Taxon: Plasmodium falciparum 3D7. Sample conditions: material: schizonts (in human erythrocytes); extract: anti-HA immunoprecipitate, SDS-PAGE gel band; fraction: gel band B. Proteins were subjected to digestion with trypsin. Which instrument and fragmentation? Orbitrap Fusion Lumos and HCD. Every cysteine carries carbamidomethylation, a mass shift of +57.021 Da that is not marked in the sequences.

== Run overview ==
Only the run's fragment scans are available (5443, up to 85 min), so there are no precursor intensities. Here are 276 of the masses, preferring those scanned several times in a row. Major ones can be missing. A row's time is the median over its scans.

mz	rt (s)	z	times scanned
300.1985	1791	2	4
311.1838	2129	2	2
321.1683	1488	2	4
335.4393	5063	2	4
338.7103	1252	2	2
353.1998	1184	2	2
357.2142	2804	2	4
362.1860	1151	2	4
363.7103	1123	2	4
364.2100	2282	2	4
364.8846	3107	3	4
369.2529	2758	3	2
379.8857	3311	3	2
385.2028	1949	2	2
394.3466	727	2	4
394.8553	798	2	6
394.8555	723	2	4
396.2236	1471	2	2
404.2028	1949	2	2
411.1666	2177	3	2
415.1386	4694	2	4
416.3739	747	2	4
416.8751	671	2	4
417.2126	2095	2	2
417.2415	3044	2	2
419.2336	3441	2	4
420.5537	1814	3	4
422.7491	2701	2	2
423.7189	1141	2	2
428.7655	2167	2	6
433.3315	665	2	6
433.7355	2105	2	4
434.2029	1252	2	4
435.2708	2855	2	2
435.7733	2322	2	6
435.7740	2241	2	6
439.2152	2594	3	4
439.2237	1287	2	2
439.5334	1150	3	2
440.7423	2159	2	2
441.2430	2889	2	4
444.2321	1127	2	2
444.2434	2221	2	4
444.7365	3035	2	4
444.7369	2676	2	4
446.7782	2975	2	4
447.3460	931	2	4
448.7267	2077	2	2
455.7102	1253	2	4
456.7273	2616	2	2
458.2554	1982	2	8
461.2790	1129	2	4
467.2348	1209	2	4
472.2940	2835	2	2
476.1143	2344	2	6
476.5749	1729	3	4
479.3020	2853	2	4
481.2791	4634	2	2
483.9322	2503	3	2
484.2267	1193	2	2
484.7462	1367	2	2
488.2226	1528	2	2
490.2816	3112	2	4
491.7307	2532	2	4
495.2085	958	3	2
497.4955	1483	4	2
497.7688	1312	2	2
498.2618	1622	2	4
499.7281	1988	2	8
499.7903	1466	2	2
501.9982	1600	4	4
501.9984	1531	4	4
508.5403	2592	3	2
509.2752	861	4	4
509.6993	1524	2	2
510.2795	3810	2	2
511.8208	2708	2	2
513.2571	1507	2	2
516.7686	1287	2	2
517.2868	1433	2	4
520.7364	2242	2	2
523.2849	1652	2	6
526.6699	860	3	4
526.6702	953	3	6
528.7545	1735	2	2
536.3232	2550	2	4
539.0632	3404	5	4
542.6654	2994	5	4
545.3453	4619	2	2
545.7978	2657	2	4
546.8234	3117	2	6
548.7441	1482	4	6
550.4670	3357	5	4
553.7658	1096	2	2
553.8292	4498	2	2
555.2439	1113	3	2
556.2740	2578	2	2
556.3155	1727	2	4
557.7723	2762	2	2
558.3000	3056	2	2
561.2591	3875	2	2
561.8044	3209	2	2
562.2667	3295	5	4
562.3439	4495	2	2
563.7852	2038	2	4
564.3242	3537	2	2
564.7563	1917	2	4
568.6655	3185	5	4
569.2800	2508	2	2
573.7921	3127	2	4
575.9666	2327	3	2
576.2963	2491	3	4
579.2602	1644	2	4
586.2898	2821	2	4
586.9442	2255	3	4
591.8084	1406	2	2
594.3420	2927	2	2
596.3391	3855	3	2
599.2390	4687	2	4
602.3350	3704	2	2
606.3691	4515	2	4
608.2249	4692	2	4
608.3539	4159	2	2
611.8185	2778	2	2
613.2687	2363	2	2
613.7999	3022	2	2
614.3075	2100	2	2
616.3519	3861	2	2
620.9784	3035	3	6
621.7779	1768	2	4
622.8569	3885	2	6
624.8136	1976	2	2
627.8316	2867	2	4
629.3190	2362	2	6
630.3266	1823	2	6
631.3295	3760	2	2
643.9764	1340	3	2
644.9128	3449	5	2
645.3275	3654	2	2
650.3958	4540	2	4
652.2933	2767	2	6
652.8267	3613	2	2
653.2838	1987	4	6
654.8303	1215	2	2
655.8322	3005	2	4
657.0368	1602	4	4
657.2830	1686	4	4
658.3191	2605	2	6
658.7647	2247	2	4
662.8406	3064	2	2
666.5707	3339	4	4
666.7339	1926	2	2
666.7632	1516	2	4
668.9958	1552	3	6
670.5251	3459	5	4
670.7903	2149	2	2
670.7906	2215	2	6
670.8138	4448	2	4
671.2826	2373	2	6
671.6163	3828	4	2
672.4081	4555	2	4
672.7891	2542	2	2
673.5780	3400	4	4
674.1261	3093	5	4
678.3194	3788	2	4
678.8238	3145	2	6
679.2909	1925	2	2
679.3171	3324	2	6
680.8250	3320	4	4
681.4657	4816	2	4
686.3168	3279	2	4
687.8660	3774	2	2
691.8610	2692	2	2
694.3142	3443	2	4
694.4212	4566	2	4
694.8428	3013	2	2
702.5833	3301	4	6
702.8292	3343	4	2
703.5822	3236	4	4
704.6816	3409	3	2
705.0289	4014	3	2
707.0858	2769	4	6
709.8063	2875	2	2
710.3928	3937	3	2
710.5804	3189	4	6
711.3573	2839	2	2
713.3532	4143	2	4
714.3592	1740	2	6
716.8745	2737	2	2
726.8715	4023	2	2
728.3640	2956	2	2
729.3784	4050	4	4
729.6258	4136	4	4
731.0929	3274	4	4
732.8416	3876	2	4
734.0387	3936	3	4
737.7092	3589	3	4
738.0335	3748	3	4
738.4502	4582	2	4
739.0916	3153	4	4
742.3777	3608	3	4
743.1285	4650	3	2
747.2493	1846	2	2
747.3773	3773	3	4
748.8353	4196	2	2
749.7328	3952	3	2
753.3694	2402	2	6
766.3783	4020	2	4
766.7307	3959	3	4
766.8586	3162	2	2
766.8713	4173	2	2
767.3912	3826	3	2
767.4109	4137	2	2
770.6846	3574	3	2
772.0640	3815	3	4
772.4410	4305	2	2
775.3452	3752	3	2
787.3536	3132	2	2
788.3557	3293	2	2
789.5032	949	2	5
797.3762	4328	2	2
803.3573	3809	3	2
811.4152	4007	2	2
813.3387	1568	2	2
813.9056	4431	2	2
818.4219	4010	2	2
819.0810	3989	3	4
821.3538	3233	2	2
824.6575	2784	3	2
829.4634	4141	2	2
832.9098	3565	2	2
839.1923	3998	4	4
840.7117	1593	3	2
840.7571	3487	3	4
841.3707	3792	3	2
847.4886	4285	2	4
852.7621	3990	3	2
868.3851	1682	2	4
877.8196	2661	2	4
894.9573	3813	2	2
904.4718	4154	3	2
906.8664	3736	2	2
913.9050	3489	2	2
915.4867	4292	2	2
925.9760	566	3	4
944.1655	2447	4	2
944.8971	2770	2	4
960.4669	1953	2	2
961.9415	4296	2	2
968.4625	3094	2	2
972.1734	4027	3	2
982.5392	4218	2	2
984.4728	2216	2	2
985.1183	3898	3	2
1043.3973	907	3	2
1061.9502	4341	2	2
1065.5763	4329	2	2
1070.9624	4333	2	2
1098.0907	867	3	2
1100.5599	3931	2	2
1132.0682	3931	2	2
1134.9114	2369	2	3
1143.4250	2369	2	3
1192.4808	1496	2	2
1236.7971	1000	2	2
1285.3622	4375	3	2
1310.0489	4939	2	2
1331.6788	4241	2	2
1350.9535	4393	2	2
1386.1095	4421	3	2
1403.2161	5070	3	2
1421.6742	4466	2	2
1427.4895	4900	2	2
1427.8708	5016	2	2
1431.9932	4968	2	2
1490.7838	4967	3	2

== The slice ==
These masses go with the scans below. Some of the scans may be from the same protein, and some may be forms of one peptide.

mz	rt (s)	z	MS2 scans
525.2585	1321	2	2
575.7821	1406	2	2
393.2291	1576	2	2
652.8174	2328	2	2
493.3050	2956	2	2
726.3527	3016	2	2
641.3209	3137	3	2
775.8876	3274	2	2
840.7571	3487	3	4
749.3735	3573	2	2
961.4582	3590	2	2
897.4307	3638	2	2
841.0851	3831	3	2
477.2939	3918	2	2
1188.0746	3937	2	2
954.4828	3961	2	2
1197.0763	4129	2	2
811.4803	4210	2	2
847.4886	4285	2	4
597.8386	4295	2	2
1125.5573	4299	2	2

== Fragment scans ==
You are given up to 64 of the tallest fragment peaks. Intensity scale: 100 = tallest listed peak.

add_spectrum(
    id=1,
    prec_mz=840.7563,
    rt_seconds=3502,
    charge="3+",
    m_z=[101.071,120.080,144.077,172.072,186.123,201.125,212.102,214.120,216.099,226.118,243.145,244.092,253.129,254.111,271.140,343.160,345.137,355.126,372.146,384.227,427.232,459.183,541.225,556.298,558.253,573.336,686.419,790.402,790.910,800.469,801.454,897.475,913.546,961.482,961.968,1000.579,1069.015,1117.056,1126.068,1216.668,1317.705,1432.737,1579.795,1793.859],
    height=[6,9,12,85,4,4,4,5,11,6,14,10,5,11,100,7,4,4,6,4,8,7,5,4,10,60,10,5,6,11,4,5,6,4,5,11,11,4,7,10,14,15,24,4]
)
Ion assignments: y5 573.336 | y6 686.419 | y7 800.469 | y8 913.546 | y9 1000.579 | y12 1317.705 | y13 1432.737 | y14 1579.795 | y14^2 790.402 | y17^2 961.482 | y19^2 1069.015 | b2 172.072 | b3 271.140 | b4 384.227 | y20-NH3^2 1117.056 | b3-H2O 253.129 | b3-NH3 254.111 | a2 144.077 | a3 243.145 | internal-NV-CO 186.123 | internal-IS 201.125 | internal-NV 214.120 | internal-SQ 216.099 | internal-EN 244.092 | internal-ENV 343.160 | internal-PSNK 427.232 | internal-SQEN 459.183 | immonium Q 101.071 | immonium F 120.080 | y14^2 iso1 790.910
Peptide matches:
  NGVISQENVFDTSESLNLPSNKK (high)
From: Serine-repeat antigen protein 6 (SERA6, Q9TY96)

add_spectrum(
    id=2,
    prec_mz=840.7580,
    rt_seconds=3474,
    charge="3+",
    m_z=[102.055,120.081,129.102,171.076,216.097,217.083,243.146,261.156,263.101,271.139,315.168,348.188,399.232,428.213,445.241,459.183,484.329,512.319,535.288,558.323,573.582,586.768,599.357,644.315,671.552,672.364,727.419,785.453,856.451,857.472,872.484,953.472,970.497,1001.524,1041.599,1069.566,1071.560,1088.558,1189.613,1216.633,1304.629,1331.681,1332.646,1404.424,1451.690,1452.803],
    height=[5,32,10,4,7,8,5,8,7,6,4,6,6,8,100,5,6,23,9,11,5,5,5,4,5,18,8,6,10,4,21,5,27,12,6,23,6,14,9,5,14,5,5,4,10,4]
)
Ion assignments: y2 261.156 | y3 348.188 | y4 445.241 | y5 558.323 | y6 672.364 | y7 785.453 | y8 872.484 | y9 1001.524 | y10 1088.558 | y11 1189.613 | y12 1304.629 | y13 1451.690 | b2 243.146 | b4 399.232 | b5 512.319 | b6 599.357 | b7 727.419 | b8 856.451 | b9 970.497 | b10 1069.566 | b10^2 535.288 | b11 1216.633 | b12 1331.681 | y1-H2O 129.102 | y4-NH3 428.213 | y12-NH3^2 644.315 | b9-NH3 953.472 | internal-SQ 216.097 | internal-DT 217.083 | internal-FD 263.101 | internal-NGV 271.139 | internal-SLN 315.168 | internal-SQEN 459.183 | immonium E 102.055 | immonium F 120.081
Peptide matches:
  KNGVISQENVFDTSESLNLPSNK (high)
From: Serine-repeat antigen protein 6 (SERA6, Q9TY96)

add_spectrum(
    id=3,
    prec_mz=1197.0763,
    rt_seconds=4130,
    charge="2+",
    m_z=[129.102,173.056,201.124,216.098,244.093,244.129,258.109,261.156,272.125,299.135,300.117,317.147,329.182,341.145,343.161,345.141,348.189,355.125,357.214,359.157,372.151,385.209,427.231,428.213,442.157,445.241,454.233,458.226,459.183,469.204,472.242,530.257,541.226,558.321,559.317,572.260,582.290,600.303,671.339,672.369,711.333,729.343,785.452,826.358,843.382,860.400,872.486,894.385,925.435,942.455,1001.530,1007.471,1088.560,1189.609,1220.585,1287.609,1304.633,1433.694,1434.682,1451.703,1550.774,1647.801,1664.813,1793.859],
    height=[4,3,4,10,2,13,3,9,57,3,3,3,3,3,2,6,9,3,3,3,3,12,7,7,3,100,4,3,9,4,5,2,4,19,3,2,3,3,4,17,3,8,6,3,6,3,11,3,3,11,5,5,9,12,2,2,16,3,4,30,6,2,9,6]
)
Relative to scan 2, this peptide measures about 127.11 Da lighter. Recurring here: that scan's y6, y7, y8, y9, y10, y11, y12 and y13. Shifted by that mass: that scan's b4 to 272.125 (b3 here), b5 to 385.209 (b4 here), b6 to 472.242 (b5 here), b7 to 600.303 (b6 here), b8 to 729.343 (b7 here).
Ion assignments: y2 261.156 | y3 348.189 | y4 445.241 | y5 558.321 | y6 672.369 | y7 785.452 | y8 872.486 | y9 1001.530 | y10 1088.560 | y11 1189.609 | y12 1304.633 | y13 1451.703 | y14 1550.774 | y15 1664.813 | y16 1793.859 | b2 173.056 | b3 272.125 | b4 385.209 | b5 472.242 | b6 600.303 | b7 729.343 | b8 843.382 | b9 942.455 | y1-H2O 129.102 | y4-H2O 427.231 | y4-NH3 428.213 | y13-H2O 1433.694 | y13-NH3 1434.682 | y15-NH3 1647.801 | b5-H2O 454.233 | b6-H2O 582.290 | b7-H2O 711.333 | b8-NH3 826.358 | b9-NH3 925.435 | a3 244.129 | a4 357.214 | internal-IS 201.124 | internal-SQ 216.098 | internal-EN 244.093 | internal-QE 258.109 | internal-PSN 299.135 | internal-ISQ 329.182 | internal-ENV 343.161 | internal-SQE 345.141 | internal-QEN 372.151 | internal-ISQE 458.226 | internal-SQEN 459.183
Peptide matches:
  N(+0.98)GVISQENVFDTSESLNLPSNK (high)
From: Serine-repeat antigen protein 6 (SERA6, Q9TY96)

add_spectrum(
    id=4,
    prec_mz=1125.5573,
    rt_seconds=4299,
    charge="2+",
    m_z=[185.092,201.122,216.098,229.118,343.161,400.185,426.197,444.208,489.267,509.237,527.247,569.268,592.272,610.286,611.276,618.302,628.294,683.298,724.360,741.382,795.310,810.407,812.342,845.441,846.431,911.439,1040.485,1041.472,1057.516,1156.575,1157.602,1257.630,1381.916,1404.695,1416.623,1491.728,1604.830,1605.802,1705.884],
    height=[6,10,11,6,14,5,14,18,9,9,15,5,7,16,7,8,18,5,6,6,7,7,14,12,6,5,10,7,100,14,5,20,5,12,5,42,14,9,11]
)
Ion assignments: y4 489.267 | y5 618.302 | y7 845.441 | y9 1057.516 | y10 1156.575 | y11 1257.630 | y12 1404.695 | y13 1491.728 | y14 1604.830 | y15 1705.884 | b2 229.118 | b3 343.161 | b4 444.208 | b8 846.431 | y9-NH3 1040.485 | b4-H2O 426.197 | b5-H2O 527.247 | b6-H2O 628.294 | b7-H2O 741.382 | a2 201.122 | internal-NT 216.098 | internal-PDNLEN 683.298
Peptide matches:
  DLNTTTISFTVPDNLENEVK (high)
From: Serine-repeat antigen protein 6 (SERA6, Q9TY96)

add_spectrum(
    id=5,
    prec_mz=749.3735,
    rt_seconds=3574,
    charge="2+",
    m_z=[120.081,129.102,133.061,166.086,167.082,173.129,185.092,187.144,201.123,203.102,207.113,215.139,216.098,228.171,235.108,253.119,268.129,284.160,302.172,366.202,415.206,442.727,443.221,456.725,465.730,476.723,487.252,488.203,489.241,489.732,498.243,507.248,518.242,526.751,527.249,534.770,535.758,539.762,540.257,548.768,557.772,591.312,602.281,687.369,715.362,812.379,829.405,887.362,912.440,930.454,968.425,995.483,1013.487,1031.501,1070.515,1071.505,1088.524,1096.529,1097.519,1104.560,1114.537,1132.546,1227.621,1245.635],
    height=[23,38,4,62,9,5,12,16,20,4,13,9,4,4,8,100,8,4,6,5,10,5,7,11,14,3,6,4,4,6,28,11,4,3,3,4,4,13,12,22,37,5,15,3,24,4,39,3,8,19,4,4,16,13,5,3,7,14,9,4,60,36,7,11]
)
Ion assignments: y1 166.086 | y2 253.119 | y3 366.202 | b2 228.171 | b5 487.252 | b6 602.281 | b7 715.362 | b8 829.405 | b8^2 415.206 | b9 930.454 | b9^2 465.730 | b10 1031.501 | b11 1132.546 | b12 1245.635 | y2-H2O 235.108 | b8-NH3 812.379 | b9-H2O 912.440 | b9-H2O^2 456.725 | b10-H2O 1013.487 | b10-H2O^2 507.248 | b11-H2O 1114.537 | b11-H2O^2 557.772 | b12-H2O 1227.621 | a7 687.369 | a11 1104.560 | internal-IS-CO 173.129 | internal-TT-H2O 185.092 | internal-TI-CO 187.144 | internal-IS 201.123 | internal-TT 203.102 | internal-TI 215.139 | internal-NT 216.098 | internal-TIS-H2O 284.160 | internal-TIS 302.172 | immonium F 120.081
Peptide matches:
  KVGSDDLNTTTISF (high)
From: Serine-repeat antigen protein 6 (SERA6, Q9TY96)

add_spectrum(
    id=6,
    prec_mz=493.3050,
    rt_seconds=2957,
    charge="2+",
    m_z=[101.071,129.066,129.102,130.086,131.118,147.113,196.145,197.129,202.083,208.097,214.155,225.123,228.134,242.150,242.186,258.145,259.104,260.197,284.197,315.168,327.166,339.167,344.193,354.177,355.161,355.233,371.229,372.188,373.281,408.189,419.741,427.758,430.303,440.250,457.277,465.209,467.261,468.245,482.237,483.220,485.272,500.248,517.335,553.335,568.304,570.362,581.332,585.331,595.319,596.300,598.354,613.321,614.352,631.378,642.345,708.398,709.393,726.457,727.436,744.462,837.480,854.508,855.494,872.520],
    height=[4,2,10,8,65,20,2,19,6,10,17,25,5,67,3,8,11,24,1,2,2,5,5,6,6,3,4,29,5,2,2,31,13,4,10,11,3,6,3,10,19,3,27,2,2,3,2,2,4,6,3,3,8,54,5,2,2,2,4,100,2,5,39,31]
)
Ion assignments: y1 147.113 | y2 260.197 | y3 373.281 | y4 430.303 | y5 517.335 | y6 631.378 | y7 744.462 | y8 872.520 | b2 242.150 | b3 355.233 | y1-H2O 129.102 | y1-NH3 130.086 | y2-H2O 242.186 | y6-NH3 614.352 | y7-H2O 726.457 | y7-NH3 727.436 | y8-H2O 854.508 | y8-NH3 855.494 | y8-H2O^2 427.758 | b2-NH3 225.123 | b6-H2O 595.319 | b6-NH3 596.300 | b7-H2O 708.398 | b7-NH3 709.393 | a2 214.155 | internal-NS 202.083 | internal-IN 228.134 | internal-SGL 258.145 | internal-NSG 259.104 | internal-GLL 284.197 | internal-INS 315.168 | internal-SGLL 371.229 | internal-INSG 372.188 | immonium Q 101.071
Peptide matches:
  IQINSGLLK (high)
From: Serine-repeat antigen protein 6 (SERA6, Q9TY96)

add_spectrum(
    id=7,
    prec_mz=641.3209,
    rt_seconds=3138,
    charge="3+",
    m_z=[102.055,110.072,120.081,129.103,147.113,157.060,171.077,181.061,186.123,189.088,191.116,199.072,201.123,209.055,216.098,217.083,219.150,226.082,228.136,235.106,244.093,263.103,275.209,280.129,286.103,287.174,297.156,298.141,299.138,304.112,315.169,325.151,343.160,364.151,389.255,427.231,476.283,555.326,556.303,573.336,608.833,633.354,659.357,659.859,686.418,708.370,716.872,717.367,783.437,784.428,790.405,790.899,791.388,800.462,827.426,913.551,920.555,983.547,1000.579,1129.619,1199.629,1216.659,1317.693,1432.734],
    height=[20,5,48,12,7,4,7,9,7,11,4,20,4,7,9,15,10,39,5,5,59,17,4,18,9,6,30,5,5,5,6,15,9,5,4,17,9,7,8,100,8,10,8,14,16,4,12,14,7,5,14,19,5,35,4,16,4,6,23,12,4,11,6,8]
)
Compared with scan 1, this peptide measures about 598.31 Da lighter. Shared peaks include scan 1's y5, y6, y7, y8, y9, y12, y13 and y14^2.
Ion assignments: y1 147.113 | y2 275.209 | y3 389.255 | y4 476.283 | y5 573.336 | y5^2 287.174 | y6 686.418 | y7 800.462 | y8 913.551 | y9 1000.579 | y10 1129.619 | y11 1216.659 | y11^2 608.833 | y12 1317.693 | y12^2 659.357 | y13 1432.734 | y13^2 716.872 | y14^2 790.405 | b2 244.093 | b3 343.160 | y1-H2O 129.103 | y5-H2O 555.326 | y5-NH3 556.303 | y7-NH3 783.437 | y9-NH3 983.547 | y11-NH3 1199.629 | b2-H2O 226.082 | b3-H2O 325.151 | a1 102.055 | a2 216.098 | a3 315.169 | internal-TS-H2O 171.077 | internal-TS 189.088 | internal-DT-H2O 199.072 | internal-SL 201.123 | internal-DT 217.083 | internal-LN 228.136 | internal-FD-CO 235.106 | internal-FD 263.103 | internal-DTS-H2O 286.103 | internal-PSN 299.138 | internal-DTS 304.112 | internal-FDT 364.151 | internal-PSNK 427.231 | immonium F 120.081 | y13^2 iso1 717.367
Peptide matches:
  ENVFDTSESLNLPSNKK (high)
From: Serine-repeat antigen protein 6 (SERA6, Q9TY96)

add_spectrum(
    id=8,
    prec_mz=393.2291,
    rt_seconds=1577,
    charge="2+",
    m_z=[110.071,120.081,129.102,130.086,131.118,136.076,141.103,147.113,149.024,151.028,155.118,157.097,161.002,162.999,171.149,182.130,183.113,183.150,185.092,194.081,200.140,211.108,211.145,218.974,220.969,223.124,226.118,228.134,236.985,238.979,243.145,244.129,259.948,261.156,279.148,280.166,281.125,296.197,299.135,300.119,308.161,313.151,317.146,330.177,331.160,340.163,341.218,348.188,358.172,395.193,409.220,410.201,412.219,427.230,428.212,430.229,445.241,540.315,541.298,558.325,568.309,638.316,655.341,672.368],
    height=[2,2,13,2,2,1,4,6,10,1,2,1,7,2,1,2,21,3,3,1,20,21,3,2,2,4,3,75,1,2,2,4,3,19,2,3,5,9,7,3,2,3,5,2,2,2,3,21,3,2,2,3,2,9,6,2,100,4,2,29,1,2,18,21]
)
Relative to scan 2, this peptide measures about 1734.81 Da lighter. Shared peaks include that scan's y2, y3, y4, y5 and y6.
Ion assignments: y1 147.113 | y2 261.156 | y3 348.188 | y4 445.241 | y4^2 223.124 | y5 558.325 | y6 672.368 | b2 228.134 | b3 341.218 | y1-H2O 129.102 | y1-NH3 130.086 | y2-H2O 243.145 | y2-NH3 244.129 | y3-H2O 330.177 | y3-NH3 331.160 | y4-H2O 427.230 | y4-NH3 428.212 | y5-H2O 540.315 | y5-NH3 541.298 | y6-NH3 655.341 | b2-NH3 211.108 | a2 200.140 | internal-PS-CO 157.097 | internal-LP-CO 183.150 | internal-PS 185.092 | internal-LP 211.145 | internal-PSN-H2O 281.125 | internal-PSN 299.135 | internal-NLPS 412.219
Peptide matches:
  LNLPSNK (high)
From: Serine-repeat antigen protein 6 (SERA6, Q9TY96)

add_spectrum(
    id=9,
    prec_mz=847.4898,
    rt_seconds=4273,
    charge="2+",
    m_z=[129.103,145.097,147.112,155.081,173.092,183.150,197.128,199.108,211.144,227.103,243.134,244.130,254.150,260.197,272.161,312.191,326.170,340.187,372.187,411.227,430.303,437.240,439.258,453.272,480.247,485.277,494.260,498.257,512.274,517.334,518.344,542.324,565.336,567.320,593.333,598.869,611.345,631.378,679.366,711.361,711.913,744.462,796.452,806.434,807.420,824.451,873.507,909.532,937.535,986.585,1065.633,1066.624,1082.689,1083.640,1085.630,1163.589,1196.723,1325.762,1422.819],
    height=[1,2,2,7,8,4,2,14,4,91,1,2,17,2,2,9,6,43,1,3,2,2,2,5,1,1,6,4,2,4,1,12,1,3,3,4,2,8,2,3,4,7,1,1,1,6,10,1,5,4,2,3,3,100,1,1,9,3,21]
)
Against scan 6, this peptide measures about 708.37 Da heavier. The peaks in common include that scan's y1, y2, y4, y5, y6 and y7.
Ion assignments: y1 147.112 | y2 260.197 | y4 430.303 | y5 517.334 | y6 631.378 | y7 744.462 | y8 873.507 | y9 986.585 | y10 1083.640 | y10^2 542.324 | y11 1196.723 | y11^2 598.869 | y12 1325.762 | y13 1422.819 | y13^2 711.913 | b2 173.092 | b3 272.161 | b5 498.257 | b6 611.345 | y1-H2O 129.103 | y10-H2O 1065.633 | y10-NH3 1066.624 | b2-H2O 155.081 | b3-H2O 254.150 | b5-H2O 480.247 | b6-H2O 593.333 | a2 145.097 | internal-IP-CO 183.150 | internal-VP 197.128 | internal-PE-CO 199.108 | internal-IP 211.144 | internal-PE 227.103 | internal-EI 243.134 | internal-VPE 326.170 | internal-PEI 340.187 | internal-INSG 372.187 | internal-PEIP 437.240 | internal-VPEI 439.258 | internal-EIPI 453.272 | internal-PEIPIQ(+0.98) 679.366
Peptide matches:
  ATVPEIPIQ(+0.98)INSGLLK (high)
From: Serine-repeat antigen protein 6 (SERA6, Q9TY96)

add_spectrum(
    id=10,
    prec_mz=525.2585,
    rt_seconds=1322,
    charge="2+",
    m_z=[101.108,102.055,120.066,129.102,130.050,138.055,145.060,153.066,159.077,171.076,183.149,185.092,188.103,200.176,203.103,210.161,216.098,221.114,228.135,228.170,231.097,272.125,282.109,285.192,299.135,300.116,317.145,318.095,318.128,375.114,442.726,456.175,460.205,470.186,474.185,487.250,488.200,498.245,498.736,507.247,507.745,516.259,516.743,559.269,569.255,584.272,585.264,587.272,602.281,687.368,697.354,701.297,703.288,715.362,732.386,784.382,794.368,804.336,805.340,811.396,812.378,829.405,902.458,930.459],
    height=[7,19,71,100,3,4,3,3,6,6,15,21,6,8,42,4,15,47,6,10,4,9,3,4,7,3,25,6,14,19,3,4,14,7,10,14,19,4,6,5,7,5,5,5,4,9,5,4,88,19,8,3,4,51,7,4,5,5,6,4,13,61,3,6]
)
Against scan 5, the neutral mass is about 448.23 Da lighter. Shared peaks include that scan's b2, b5, b6, b7, b8 and b9.
Ion assignments: y1 120.066 | y2 221.114 | b2 228.170 | b3 285.192 | b5 487.250 | b6 602.281 | b7 715.362 | b8 829.405 | b9 930.459 | y1-H2O 102.055 | y2-H2O 203.103 | y3-H2O 317.145 | y3-NH3 318.128 | y8-H2O 804.336 | b2-H2O 210.161 | b6-H2O 584.272 | b7-H2O 697.354 | b8-H2O 811.396 | b8-NH3 812.378 | a1 101.108 | a2 200.176 | a7 687.368 | a9 902.458 | prec-H2O^2 516.259 | prec-NH3^2 516.743 | internal-GS 145.060 | internal-NT-CO 188.103 | internal-NT 216.098 | internal-LN 228.135 | internal-SDD 318.095 | internal-GSDD 375.114
Peptide matches:
  KVGSDDLNTT (high)
From: Serine-repeat antigen protein 6 (SERA6, Q9TY96)

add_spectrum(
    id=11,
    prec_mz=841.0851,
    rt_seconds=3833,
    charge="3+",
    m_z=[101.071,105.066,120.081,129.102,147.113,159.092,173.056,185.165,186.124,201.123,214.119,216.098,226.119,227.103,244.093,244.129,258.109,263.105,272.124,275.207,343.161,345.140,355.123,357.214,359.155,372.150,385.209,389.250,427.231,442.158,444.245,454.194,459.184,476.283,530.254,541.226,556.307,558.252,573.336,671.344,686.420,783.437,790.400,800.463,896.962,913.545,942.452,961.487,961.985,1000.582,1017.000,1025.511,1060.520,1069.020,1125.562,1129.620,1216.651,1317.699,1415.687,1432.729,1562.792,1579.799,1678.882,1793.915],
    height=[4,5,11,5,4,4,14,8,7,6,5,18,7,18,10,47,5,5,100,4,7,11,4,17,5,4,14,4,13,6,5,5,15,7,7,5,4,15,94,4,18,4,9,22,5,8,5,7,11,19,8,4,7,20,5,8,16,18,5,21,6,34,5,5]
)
Compared with scan 1, the neutral mass is about 0.99 Da heavier. Shared peaks include that scan's y8, y9, y12, y13, y14, y14^2, y17^2 and y19^2. Shifted by that mass: that scan's b2 to 173.056, b3 to 272.124, b4 to 385.209.
Ion assignments: y1 147.113 | y2 275.207 | y3 389.250 | y4 476.283 | y5 573.336 | y6 686.420 | y7 800.463 | y8 913.545 | y9 1000.582 | y10 1129.620 | y11 1216.651 | y12 1317.699 | y13 1432.729 | y14 1579.799 | y14^2 790.400 | y15 1678.882 | y16^2 896.962 | y17^2 961.487 | y18^2 1025.511 | y19^2 1069.020 | y20^2 1125.562 | b2 173.056 | b3 272.124 | b4 385.209 | b9 942.452 | y1-H2O 129.102 | y5-NH3 556.307 | y7-NH3 783.437 | y13-NH3 1415.687 | y18-NH3^2 1017.000 | y19-NH3^2 1060.520 | a3 244.129 | a4 357.214 | internal-NV-CO 186.124 | internal-IS 201.123 | internal-NV 214.119 | internal-SQ 216.098 | internal-EN 244.093 | internal-QE 258.109 | internal-FD 263.105 | internal-ENV 343.161 | internal-SQE 345.140 | internal-QEN 372.150 | internal-PSNK 427.231 | internal-SQEN 459.184 | immonium Q 101.071 | immonium F 120.081 | y17^2 iso1 961.985
Peptide matches:
  N(+0.98)GVISQENVFDTSESLNLPSNKK (fairly high)
From: Serine-repeat antigen protein 6 (SERA6, Q9TY96)

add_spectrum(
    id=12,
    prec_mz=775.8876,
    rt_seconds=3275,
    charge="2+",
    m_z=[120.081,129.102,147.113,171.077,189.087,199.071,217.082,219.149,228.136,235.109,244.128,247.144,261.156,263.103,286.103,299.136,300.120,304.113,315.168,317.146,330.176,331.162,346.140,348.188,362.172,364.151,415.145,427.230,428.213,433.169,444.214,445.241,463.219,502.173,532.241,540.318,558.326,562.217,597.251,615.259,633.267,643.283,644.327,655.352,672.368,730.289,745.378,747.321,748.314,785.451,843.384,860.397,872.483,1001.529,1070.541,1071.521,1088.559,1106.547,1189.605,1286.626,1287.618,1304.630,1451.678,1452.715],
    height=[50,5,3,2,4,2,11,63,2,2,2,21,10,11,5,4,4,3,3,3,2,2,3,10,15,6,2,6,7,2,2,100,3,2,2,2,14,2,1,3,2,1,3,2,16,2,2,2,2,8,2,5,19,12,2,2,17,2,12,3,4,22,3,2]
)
Relative to scan 8, the neutral mass is about 765.32 Da heavier. Recurring here: scan 8's y1, y2, y3, y4, y5 and y6. Moved by the same mass: that scan's b3 to 1106.547 (b10 here).
Ion assignments: y1 147.113 | y2 261.156 | y3 348.188 | y4 445.241 | y5 558.326 | y6 672.368 | y7 785.451 | y8 872.483 | y9 1001.529 | y10 1088.559 | y11 1189.605 | y12 1304.630 | b2 247.144 | b3 362.172 | b4 463.219 | b10 1106.547 | y1-H2O 129.102 | y2-NH3 244.128 | y3-H2O 330.176 | y3-NH3 331.162 | y4-H2O 427.230 | y4-NH3 428.213 | y5-H2O 540.318 | y10-H2O 1070.541 | y12-H2O 1286.626 | y12-NH3 1287.618 | b5-H2O 532.241 | b7-H2O 748.314 | a2 219.149 | internal-TS-H2O 171.077 | internal-TS 189.087 | internal-DT-H2O 199.071 | internal-DT 217.082 | internal-LN 228.136 | internal-FD-CO 235.109 | internal-FD 263.103 | internal-DTS-H2O 286.103 | internal-PSN 299.136 | internal-DTS 304.113 | internal-SLN 315.168 | internal-FDT-H2O 346.140 | internal-FDT 364.151 | immonium F 120.081
Peptide matches:
  VFDTSESLNLPSNK (high)
From: Serine-repeat antigen protein 6 (SERA6, Q9TY96)

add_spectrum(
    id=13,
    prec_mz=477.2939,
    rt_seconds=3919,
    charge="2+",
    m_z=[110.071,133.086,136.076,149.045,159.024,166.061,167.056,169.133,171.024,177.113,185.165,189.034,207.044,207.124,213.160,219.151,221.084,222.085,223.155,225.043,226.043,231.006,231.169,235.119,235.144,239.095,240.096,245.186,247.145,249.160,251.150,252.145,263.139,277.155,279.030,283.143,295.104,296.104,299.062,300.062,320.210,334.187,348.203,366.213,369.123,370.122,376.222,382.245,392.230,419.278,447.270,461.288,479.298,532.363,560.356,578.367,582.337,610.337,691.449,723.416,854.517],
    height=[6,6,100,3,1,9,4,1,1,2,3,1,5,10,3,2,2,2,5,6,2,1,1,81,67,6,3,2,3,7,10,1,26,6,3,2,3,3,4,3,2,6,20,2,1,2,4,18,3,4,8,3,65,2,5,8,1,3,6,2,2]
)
Ion assignments: y2 245.186 | y3 382.245 | y4 479.298 | y5 578.367 | y6 691.449 | y7 854.517 | b2 263.139 | b3 376.222 | y4-H2O 461.288 | a2 235.144 | internal-LV-CO 185.165 | internal-PH-CO 207.124 | internal-LV 213.160 | internal-HI-CO 223.155 | internal-PH 235.119 | internal-YL-CO 249.160 | internal-HI 251.150 | internal-YL 277.155 | internal-VPH 334.187 | internal-PHI 348.203 | internal-LVPH 447.270 | immonium H 110.071 | immonium Y 136.076
Peptide matches:
  VYLVPHIL (high)
From: Serine-repeat antigen protein 6 (SERA6, Q9TY96)

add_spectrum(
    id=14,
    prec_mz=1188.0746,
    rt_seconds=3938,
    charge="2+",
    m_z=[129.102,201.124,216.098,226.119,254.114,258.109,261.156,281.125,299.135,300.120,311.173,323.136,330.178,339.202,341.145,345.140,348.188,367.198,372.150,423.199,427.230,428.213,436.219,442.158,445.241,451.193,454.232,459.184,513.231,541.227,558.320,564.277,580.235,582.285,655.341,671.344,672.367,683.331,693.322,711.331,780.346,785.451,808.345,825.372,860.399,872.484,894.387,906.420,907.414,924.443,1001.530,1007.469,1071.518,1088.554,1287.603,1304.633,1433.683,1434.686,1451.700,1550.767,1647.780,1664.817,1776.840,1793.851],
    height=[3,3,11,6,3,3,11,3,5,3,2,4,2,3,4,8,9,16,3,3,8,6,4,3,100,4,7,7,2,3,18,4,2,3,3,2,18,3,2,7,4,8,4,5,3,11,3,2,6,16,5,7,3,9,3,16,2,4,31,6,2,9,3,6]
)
Compared with scan 3, this peptide measures about 18.00 Da lighter. Shared peaks include scan 3's y8, y9, y10, y12, y13, y14, y15 and y16. Moved by the same mass: that scan's b3 to 254.114, b4 to 367.198, b5 to 454.232, b6 to 582.285, b7 to 711.331.
Ion assignments: y2 261.156 | y3 348.188 | y4 445.241 | y5 558.320 | y6 672.367 | y7 785.451 | y8 872.484 | y9 1001.530 | y10 1088.554 | y12 1304.633 | y13 1451.700 | y14 1550.767 | y15 1664.817 | y16 1793.851 | b3 254.114 | b4 367.198 | b5 454.232 | b6 582.285 | b7 711.331 | b8 825.372 | b9 924.443 | b10 1071.518 | y1-H2O 129.102 | y3-H2O 330.178 | y4-H2O 427.230 | y4-NH3 428.213 | y6-NH3 655.341 | y13-H2O 1433.683 | y13-NH3 1434.686 | y15-NH3 1647.780 | y16-NH3 1776.840 | b5-H2O 436.219 | b6-H2O 564.277 | b7-H2O 693.322 | b8-NH3 808.345 | b9-NH3 907.414 | a3 226.119 | a4 339.202 | a7 683.331 | internal-IS 201.124 | internal-SQ 216.098 | internal-QE 258.109 | internal-PSN-H2O 281.125 | internal-PSN 299.135 | internal-SQE 345.140 | internal-QEN 372.150 | internal-SQEN 459.184
Peptide matches:
  N(-17.03)GVISQENVFDTSESLNLPSNK (medium)
From: Serine-repeat antigen protein 6 (SERA6, Q9TY96), if the peptide is right

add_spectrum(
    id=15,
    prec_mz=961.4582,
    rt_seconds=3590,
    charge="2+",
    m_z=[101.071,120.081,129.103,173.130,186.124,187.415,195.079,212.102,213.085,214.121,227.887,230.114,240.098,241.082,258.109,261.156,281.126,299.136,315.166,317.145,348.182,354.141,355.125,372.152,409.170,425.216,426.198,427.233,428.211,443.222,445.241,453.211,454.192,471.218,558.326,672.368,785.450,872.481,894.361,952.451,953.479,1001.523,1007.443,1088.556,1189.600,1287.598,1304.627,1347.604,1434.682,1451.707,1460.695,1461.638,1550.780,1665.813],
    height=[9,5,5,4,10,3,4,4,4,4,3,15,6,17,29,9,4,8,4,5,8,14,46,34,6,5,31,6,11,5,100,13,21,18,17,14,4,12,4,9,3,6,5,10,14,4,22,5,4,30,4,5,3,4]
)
Relative to scan 12, the neutral mass is about 371.14 Da heavier. Shared peaks include that scan's y5, y6, y7, y8, y9, y10, y11 and y12.
Ion assignments: y2 261.156 | y3 348.182 | y4 445.241 | y5 558.326 | y6 672.368 | y7 785.450 | y8 872.481 | y9 1001.523 | y10 1088.556 | y11 1189.600 | y12 1304.627 | y13 1451.707 | y14 1550.780 | b2 258.109 | b3 372.152 | b4 471.218 | y1-H2O 129.103 | y4-H2O 427.233 | y4-NH3 428.211 | y12-NH3 1287.598 | y13-NH3 1434.682 | b2-H2O 240.098 | b2-NH3 241.082 | b3-H2O 354.141 | b3-NH3 355.125 | b4-H2O 453.211 | b4-NH3 454.192 | a1 101.071 | a2 230.114 | a4 443.222 | prec-H2O^2 952.451 | internal-NV-CO 186.124 | internal-NV 214.121 | internal-PSN-H2O 281.126 | internal-PSN 299.136 | internal-SLN 315.166 | immonium F 120.081
Peptide matches:
  QENVFDTSESLNLPSNK (high)
From: Serine-repeat antigen protein 6 (SERA6, Q9TY96)

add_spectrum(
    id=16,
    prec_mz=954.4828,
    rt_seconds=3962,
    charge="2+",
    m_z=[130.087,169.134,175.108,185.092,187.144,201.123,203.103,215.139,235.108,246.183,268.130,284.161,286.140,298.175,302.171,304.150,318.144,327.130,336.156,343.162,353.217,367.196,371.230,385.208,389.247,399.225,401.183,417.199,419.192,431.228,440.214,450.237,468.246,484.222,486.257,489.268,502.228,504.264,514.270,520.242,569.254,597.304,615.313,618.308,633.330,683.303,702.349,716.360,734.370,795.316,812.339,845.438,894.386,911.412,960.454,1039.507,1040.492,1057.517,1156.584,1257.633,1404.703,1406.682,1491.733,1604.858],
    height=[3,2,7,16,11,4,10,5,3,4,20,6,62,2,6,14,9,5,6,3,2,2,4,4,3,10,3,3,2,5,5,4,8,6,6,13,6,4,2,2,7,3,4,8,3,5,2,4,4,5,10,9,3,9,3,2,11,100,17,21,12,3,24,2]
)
Relative to scan 4, the neutral mass is about 342.15 Da lighter. The peaks in common include scan 4's y4, y5, y7, y9, y10, y11, y12 and y13.
Ion assignments: y2 246.183 | y4 489.268 | y5 618.308 | y7 845.438 | y9 1057.517 | y10 1156.584 | y11 1257.633 | y12 1404.703 | y13 1491.733 | b2 203.103 | b3 304.150 | b5 504.264 | y1-NH3 130.087 | y9-H2O 1039.507 | y9-NH3 1040.492 | b2-H2O 185.092 | b3-H2O 286.140 | b4-H2O 399.225 | b5-H2O 486.257 | b6-H2O 633.330 | b7-H2O 734.370 | a2 175.108 | internal-TI-CO 187.144 | internal-IS 201.123 | internal-TI 215.139 | internal-SF 235.108 | internal-TIS-H2O 284.161 | internal-TVP 298.175 | internal-TIS 302.171 | internal-SFT-H2O 318.144 | internal-PDN 327.130 | internal-SFT 336.156 | internal-DNL 343.162 | internal-PDNL 440.214 | internal-PDNLE 569.254 | internal-PDNLEN 683.303
Peptide matches:
  TTTISFTVPDNLENEVK (high)
From: Serine-repeat antigen protein 6 (SERA6, Q9TY96)

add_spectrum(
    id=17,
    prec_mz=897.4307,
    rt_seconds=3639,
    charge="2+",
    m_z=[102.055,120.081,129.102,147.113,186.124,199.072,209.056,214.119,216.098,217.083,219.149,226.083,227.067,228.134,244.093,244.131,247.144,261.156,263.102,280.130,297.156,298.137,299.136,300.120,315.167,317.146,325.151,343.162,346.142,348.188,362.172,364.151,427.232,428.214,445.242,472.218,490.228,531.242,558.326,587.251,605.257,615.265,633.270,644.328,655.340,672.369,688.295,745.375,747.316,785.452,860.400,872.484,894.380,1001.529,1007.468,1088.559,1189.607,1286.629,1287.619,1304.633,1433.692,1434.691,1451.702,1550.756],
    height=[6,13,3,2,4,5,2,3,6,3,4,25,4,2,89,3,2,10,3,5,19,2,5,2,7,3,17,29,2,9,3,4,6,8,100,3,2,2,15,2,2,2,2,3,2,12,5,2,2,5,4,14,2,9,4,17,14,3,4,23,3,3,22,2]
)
Relative to scan 15, this peptide measures about 128.06 Da lighter. Recurring here: scan 15's y6, y7, y8, y9, y10, y11, y12 and y13. Shifted by that mass: that scan's b3 to 244.093 (b2 here), b4 to 343.162 (b3 here).
Ion assignments: y1 147.113 | y2 261.156 | y3 348.188 | y4 445.242 | y5 558.326 | y6 672.369 | y7 785.452 | y8 872.484 | y9 1001.529 | y10 1088.559 | y11 1189.607 | y12 1304.633 | y13 1451.702 | b2 244.093 | b3 343.162 | b4 490.228 | b5 605.257 | y1-H2O 129.102 | y2-NH3 244.131 | y4-H2O 427.232 | y4-NH3 428.214 | y6-NH3 655.340 | y12-H2O 1286.629 | y12-NH3 1287.619 | y13-H2O 1433.692 | b2-H2O 226.083 | b2-NH3 227.067 | b3-H2O 325.151 | b4-H2O 472.218 | b5-H2O 587.251 | b6-H2O 688.295 | a1 102.055 | a2 216.098 | a3 315.167 | internal-NV-CO 186.124 | internal-DT-H2O 199.072 | internal-NV 214.119 | internal-DT 217.083 | internal-VF-CO 219.149 | internal-LN 228.134 | internal-VF 247.144 | internal-FD 263.102 | internal-PSN 299.136 | internal-FDT-H2O 346.142 | internal-VFD 362.172 | internal-FDT 364.151 | immonium F 120.081 | y13-H2O iso1 1434.691
Peptide matches:
  ENVFDTSESLNLPSNK (high)
From: Serine-repeat antigen protein 6 (SERA6, Q9TY96)

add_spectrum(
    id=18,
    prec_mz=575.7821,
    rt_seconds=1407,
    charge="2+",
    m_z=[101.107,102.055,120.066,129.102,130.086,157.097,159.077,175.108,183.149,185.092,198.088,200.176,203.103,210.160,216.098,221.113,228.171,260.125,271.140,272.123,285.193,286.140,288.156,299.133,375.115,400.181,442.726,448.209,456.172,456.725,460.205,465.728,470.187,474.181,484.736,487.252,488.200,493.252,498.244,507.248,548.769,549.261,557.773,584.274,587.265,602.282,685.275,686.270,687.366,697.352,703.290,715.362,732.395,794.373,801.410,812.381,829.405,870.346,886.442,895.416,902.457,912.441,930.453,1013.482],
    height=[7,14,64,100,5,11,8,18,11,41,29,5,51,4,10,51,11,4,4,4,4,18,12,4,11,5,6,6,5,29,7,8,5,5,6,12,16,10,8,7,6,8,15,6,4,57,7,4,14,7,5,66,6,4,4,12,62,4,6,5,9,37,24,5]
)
Compared with scan 10, the neutral mass is about 101.05 Da heavier. Shared peaks include that scan's b3, b5, b6, b7, b8, b9, y1 and y2.
Ion assignments: y1 120.066 | y2 221.113 | b2 228.171 | b3 285.193 | b5 487.252 | b6 602.282 | b7 715.362 | b8 829.405 | b9 930.453 | b9^2 465.728 | y1-H2O 102.055 | y2-H2O 203.103 | b2-H2O 210.160 | b7-H2O 697.352 | b8-NH3 812.381 | b9-H2O 912.441 | b9-H2O^2 456.725 | b10-H2O 1013.482 | b10-H2O^2 507.248 | a1 101.107 | a2 200.176 | a7 687.366 | a8 801.410 | a9 902.457 | internal-VG-CO 129.102 | internal-VG 157.097 | internal-NT-H2O 198.088 | internal-NT 216.098 | internal-GSDD 375.115
Peptide matches:
  KVGSDDLNTTT (high)
From: Serine-repeat antigen protein 6 (SERA6, Q9TY96)

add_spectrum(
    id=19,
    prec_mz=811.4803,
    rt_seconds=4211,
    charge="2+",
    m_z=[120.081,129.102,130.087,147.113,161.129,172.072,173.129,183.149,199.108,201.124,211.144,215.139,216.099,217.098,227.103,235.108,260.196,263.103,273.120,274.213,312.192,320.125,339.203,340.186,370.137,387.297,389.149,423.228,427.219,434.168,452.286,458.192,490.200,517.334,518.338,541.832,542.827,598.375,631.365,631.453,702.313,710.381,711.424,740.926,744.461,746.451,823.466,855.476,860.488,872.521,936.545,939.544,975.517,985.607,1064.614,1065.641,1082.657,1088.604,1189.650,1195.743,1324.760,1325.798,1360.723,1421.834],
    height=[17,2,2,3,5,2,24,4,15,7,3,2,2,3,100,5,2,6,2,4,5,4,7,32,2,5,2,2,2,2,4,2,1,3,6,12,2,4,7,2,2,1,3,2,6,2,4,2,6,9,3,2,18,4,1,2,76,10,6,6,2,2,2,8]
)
Against scan 6, the neutral mass is about 636.35 Da heavier. The peaks in common include scan 6's y1, y2, y5, y7 and y8.
Ion assignments: y1 147.113 | y2 260.196 | y5 517.334 | y7 744.461 | y8 872.521 | y9 985.607 | y10 1082.657 | y10^2 541.832 | y11 1195.743 | y11^2 598.375 | y13 1421.834 | y13^2 711.424 | b2 201.124 | b4 427.219 | y1-H2O 129.102 | y1-NH3 130.087 | y10-NH3 1065.641 | b8-H2O 860.488 | b10-NH3 1088.604 | a2 173.129 | internal-PIQ 339.203 | internal-PEI 340.186 | internal-IPIQ 452.286
Peptide matches:
  TVPEIPIQINSGLLK (high)
From: Serine-repeat antigen protein 6 (SERA6, Q9TY96)

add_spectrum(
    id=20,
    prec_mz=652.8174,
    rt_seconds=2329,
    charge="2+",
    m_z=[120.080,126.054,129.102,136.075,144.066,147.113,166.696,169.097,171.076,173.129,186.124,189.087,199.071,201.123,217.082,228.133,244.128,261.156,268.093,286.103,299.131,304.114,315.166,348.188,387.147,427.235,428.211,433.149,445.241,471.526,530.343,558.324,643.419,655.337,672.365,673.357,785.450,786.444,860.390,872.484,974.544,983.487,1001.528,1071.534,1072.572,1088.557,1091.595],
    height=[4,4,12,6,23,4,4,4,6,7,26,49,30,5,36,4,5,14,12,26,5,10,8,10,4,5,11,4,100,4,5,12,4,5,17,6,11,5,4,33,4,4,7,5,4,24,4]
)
Compared with scan 12, the neutral mass is about 246.14 Da lighter. Recurring here: scan 12's y3, y4, y5, y6, y7, y8, y9 and y10. Moved by the same mass: scan 12's b4 to 217.082 (b2 here).
Ion assignments: y1 147.113 | y2 261.156 | y3 348.188 | y4 445.241 | y5 558.324 | y6 672.365 | y7 785.450 | y8 872.484 | y9 1001.528 | y10 1088.557 | b2 217.082 | b3 304.114 | y1-H2O 129.102 | y2-NH3 244.128 | y4-NH3 428.211 | y6-NH3 655.337 | y10-NH3 1071.534 | b2-H2O 199.071 | b3-H2O 286.103 | a2 189.087 | internal-SL-CO 173.129 | internal-SL 201.123 | internal-LN 228.133 | internal-SLN 315.166
Peptide matches:
  DTSESLNLPSNK (high)
From: Serine-repeat antigen protein 6 (SERA6, Q9TY96)

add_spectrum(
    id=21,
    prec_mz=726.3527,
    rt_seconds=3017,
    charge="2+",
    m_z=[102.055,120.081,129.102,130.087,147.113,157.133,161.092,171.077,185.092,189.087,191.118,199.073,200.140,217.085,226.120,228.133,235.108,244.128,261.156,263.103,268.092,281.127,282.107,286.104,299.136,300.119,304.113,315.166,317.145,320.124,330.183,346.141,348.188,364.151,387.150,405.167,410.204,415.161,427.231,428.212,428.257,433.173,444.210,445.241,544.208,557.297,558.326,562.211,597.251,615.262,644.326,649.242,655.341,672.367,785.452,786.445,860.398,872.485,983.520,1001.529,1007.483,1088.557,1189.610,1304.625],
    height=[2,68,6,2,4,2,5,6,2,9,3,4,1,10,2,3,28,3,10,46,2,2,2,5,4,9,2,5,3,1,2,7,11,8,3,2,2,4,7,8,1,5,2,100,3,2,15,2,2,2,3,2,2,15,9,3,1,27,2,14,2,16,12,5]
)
Relative to scan 12, this peptide measures about 99.07 Da lighter. Shared peaks include that scan's y5, y6, y7, y8, y9, y10, y11 and y12. Moved by the same mass: that scan's b3 to 263.103 (b2 here), b4 to 364.151 (b3 here).
Ion assignments: y1 147.113 | y2 261.156 | y3 348.188 | y4 445.241 | y5 558.326 | y6 672.367 | y7 785.452 | y8 872.485 | y9 1001.529 | y10 1088.557 | y11 1189.610 | y12 1304.625 | b2 263.103 | b3 364.151 | y1-H2O 129.102 | y1-NH3 130.087 | y2-NH3 244.128 | y4-H2O 427.231 | y4-NH3 428.212 | y6-NH3 655.341 | y9-H2O 983.520 | b3-H2O 346.141 | b4-H2O 433.173 | b5-H2O 562.211 | b6-H2O 649.242 | a2 235.108 | internal-TS-CO 161.092 | internal-TS-H2O 171.077 | internal-PS 185.092 | internal-TS 189.087 | internal-LN-CO 200.140 | internal-LN 228.133 | internal-PSN-H2O 281.127 | internal-DTS-H2O 286.104 | internal-PSN 299.136 | internal-DTS 304.113 | internal-SLN 315.166 | internal-ESLN 444.210 | immonium E 102.055 | immonium F 120.081
Peptide matches:
  FDTSESLNLPSNK (high)
From: Serine-repeat antigen protein 6 (SERA6, Q9TY96)

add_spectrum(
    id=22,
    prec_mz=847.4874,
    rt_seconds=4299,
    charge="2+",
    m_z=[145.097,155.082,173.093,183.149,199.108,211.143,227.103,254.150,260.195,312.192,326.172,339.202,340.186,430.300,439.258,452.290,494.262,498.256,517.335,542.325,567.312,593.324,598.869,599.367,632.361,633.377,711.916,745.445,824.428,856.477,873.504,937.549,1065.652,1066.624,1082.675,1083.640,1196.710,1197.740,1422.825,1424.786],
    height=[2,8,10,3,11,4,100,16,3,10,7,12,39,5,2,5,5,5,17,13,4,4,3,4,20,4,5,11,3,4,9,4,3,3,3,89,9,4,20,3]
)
Same precursor as scan 9 and at about the same time. A modification may sit on another residue here, which would move the fragments between the two sites. The peaks in common include that scan's y5, y8, y10, y10^2, y11, y11^2, y13 and y13^2.
Ion assignments: y2 260.195 | y4 430.300 | y5 517.335 | y6 632.361 | y7 745.445 | y8 873.504 | y10 1083.640 | y10^2 542.325 | y11 1196.710 | y11^2 598.869 | y13 1422.825 | y13^2 711.916 | b2 173.093 | b5 498.256 | y8-NH3 856.477 | y10-NH3 1066.624 | b2-H2O 155.082 | b3-H2O 254.150 | b6-H2O 593.324 | a2 145.097 | internal-IP-CO 183.149 | internal-PE-CO 199.108 | internal-IP 211.143 | internal-PE 227.103 | internal-VPE 326.172 | internal-PIQ 339.202 | internal-PEI 340.186 | internal-VPEI 439.258 | internal-IPIQ 452.290 | internal-PIQIN(+0.98) 567.312 | y11^2 iso1 599.367
Peptide matches:
  ATVPEIPIQIN(+0.98)SGLLK (high)
From: Serine-repeat antigen protein 6 (SERA6, Q9TY96)

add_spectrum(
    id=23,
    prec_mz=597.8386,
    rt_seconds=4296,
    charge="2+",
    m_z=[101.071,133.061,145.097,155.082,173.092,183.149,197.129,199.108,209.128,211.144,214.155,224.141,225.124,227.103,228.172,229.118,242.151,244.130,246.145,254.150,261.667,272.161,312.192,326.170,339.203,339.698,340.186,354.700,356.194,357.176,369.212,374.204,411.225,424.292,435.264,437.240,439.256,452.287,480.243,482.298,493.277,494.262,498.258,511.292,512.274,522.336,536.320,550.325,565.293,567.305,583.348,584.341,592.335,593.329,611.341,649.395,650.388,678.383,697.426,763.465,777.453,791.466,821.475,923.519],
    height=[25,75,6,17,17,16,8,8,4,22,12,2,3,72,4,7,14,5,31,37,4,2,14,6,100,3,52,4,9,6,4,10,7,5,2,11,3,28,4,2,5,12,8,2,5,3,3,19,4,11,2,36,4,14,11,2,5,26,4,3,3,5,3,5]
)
Relative to scan 22, this peptide measures about 499.30 Da lighter. Shared peaks include scan 22's b2 and b5. Moved by the same mass: that scan's y6 to 133.061 (y1 here), y7 to 246.145 (y2 here), y8 to 374.204 (y3 here), y10 to 584.341 (y5 here), y11 to 697.426 (y6 here).
Ion assignments: y1 133.061 | y2 246.145 | y3 374.204 | y5 584.341 | y6 697.426 | y8 923.519 | b2 173.092 | b3 272.161 | b4 369.212 | b5 498.258 | b6 611.341 | b8 821.475 | y2-NH3 229.118 | y3-H2O 356.194 | y3-NH3 357.176 | b2-H2O 155.082 | b3-H2O 254.150 | b5-H2O 480.243 | b6-H2O 593.329 | a2 145.097 | a6 583.348 | internal-VPE 326.170 | internal-PIQ 339.203 | internal-PEI 340.186 | internal-PEIP 437.240 | internal-VPEI 439.256 | internal-IPIQ 452.287 | internal-PEIPI 550.325 | internal-PEIPIQ 678.383 | immonium Q 101.071
Peptide matches:
  ATVPEIPIQIN (high)
From: Serine-repeat antigen protein 6 (SERA6, Q9TY96)

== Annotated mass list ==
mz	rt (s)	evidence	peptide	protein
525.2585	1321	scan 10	KVGSDDLNTT	SERA6
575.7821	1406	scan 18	KVGSDDLNTTT	SERA6
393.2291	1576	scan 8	LNLPSNK	SERA6
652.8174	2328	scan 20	DTSESLNLPSNK	SERA6
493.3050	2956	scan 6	IQINSGLLK	SERA6
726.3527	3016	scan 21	FDTSESLNLPSNK	SERA6
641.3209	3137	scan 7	ENVFDTSESLNLPSNKK	SERA6
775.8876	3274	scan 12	VFDTSESLNLPSNK	SERA6
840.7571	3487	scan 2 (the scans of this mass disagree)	KNGVISQENVFDTSESLNLPSNK	SERA6
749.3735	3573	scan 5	KVGSDDLNTTTISF	SERA6
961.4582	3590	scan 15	QENVFDTSESLNLPSNK	SERA6
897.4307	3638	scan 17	ENVFDTSESLNLPSNK	SERA6
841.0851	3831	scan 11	N(+0.98)GVISQENVFDTSESLNLPSNKK	SERA6
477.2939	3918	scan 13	VYLVPHIL	SERA6
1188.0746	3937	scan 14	N(-17.03)GVISQENVFDTSESLNLPSNK (uncertain)	SERA6, if the peptide is right
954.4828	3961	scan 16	TTTISFTVPDNLENEVK	SERA6
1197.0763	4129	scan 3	N(+0.98)GVISQENVFDTSESLNLPSNK	SERA6
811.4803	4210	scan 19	TVPEIPIQINSGLLK	SERA6
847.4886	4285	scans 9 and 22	ATVPEIPIQIN(+0.98)SGLLK	SERA6
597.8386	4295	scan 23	ATVPEIPIQIN	SERA6
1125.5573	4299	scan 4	DLNTTTISFTVPDNLENEVK	SERA6

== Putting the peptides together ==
- Scans 1, 2, 3, 4, 5, 6, 7, 8, 9, 10, 11, 12, 13, 15, 16, 17, 18, 19, 20, 21, 22 and 23: 20 peptides of Serine-repeat antigen protein 6 (SERA6, Q9TY96). These scans cover residues 44-91, 164-179 and 196-203 of its 1031 residues. Scan 14 may belong here too.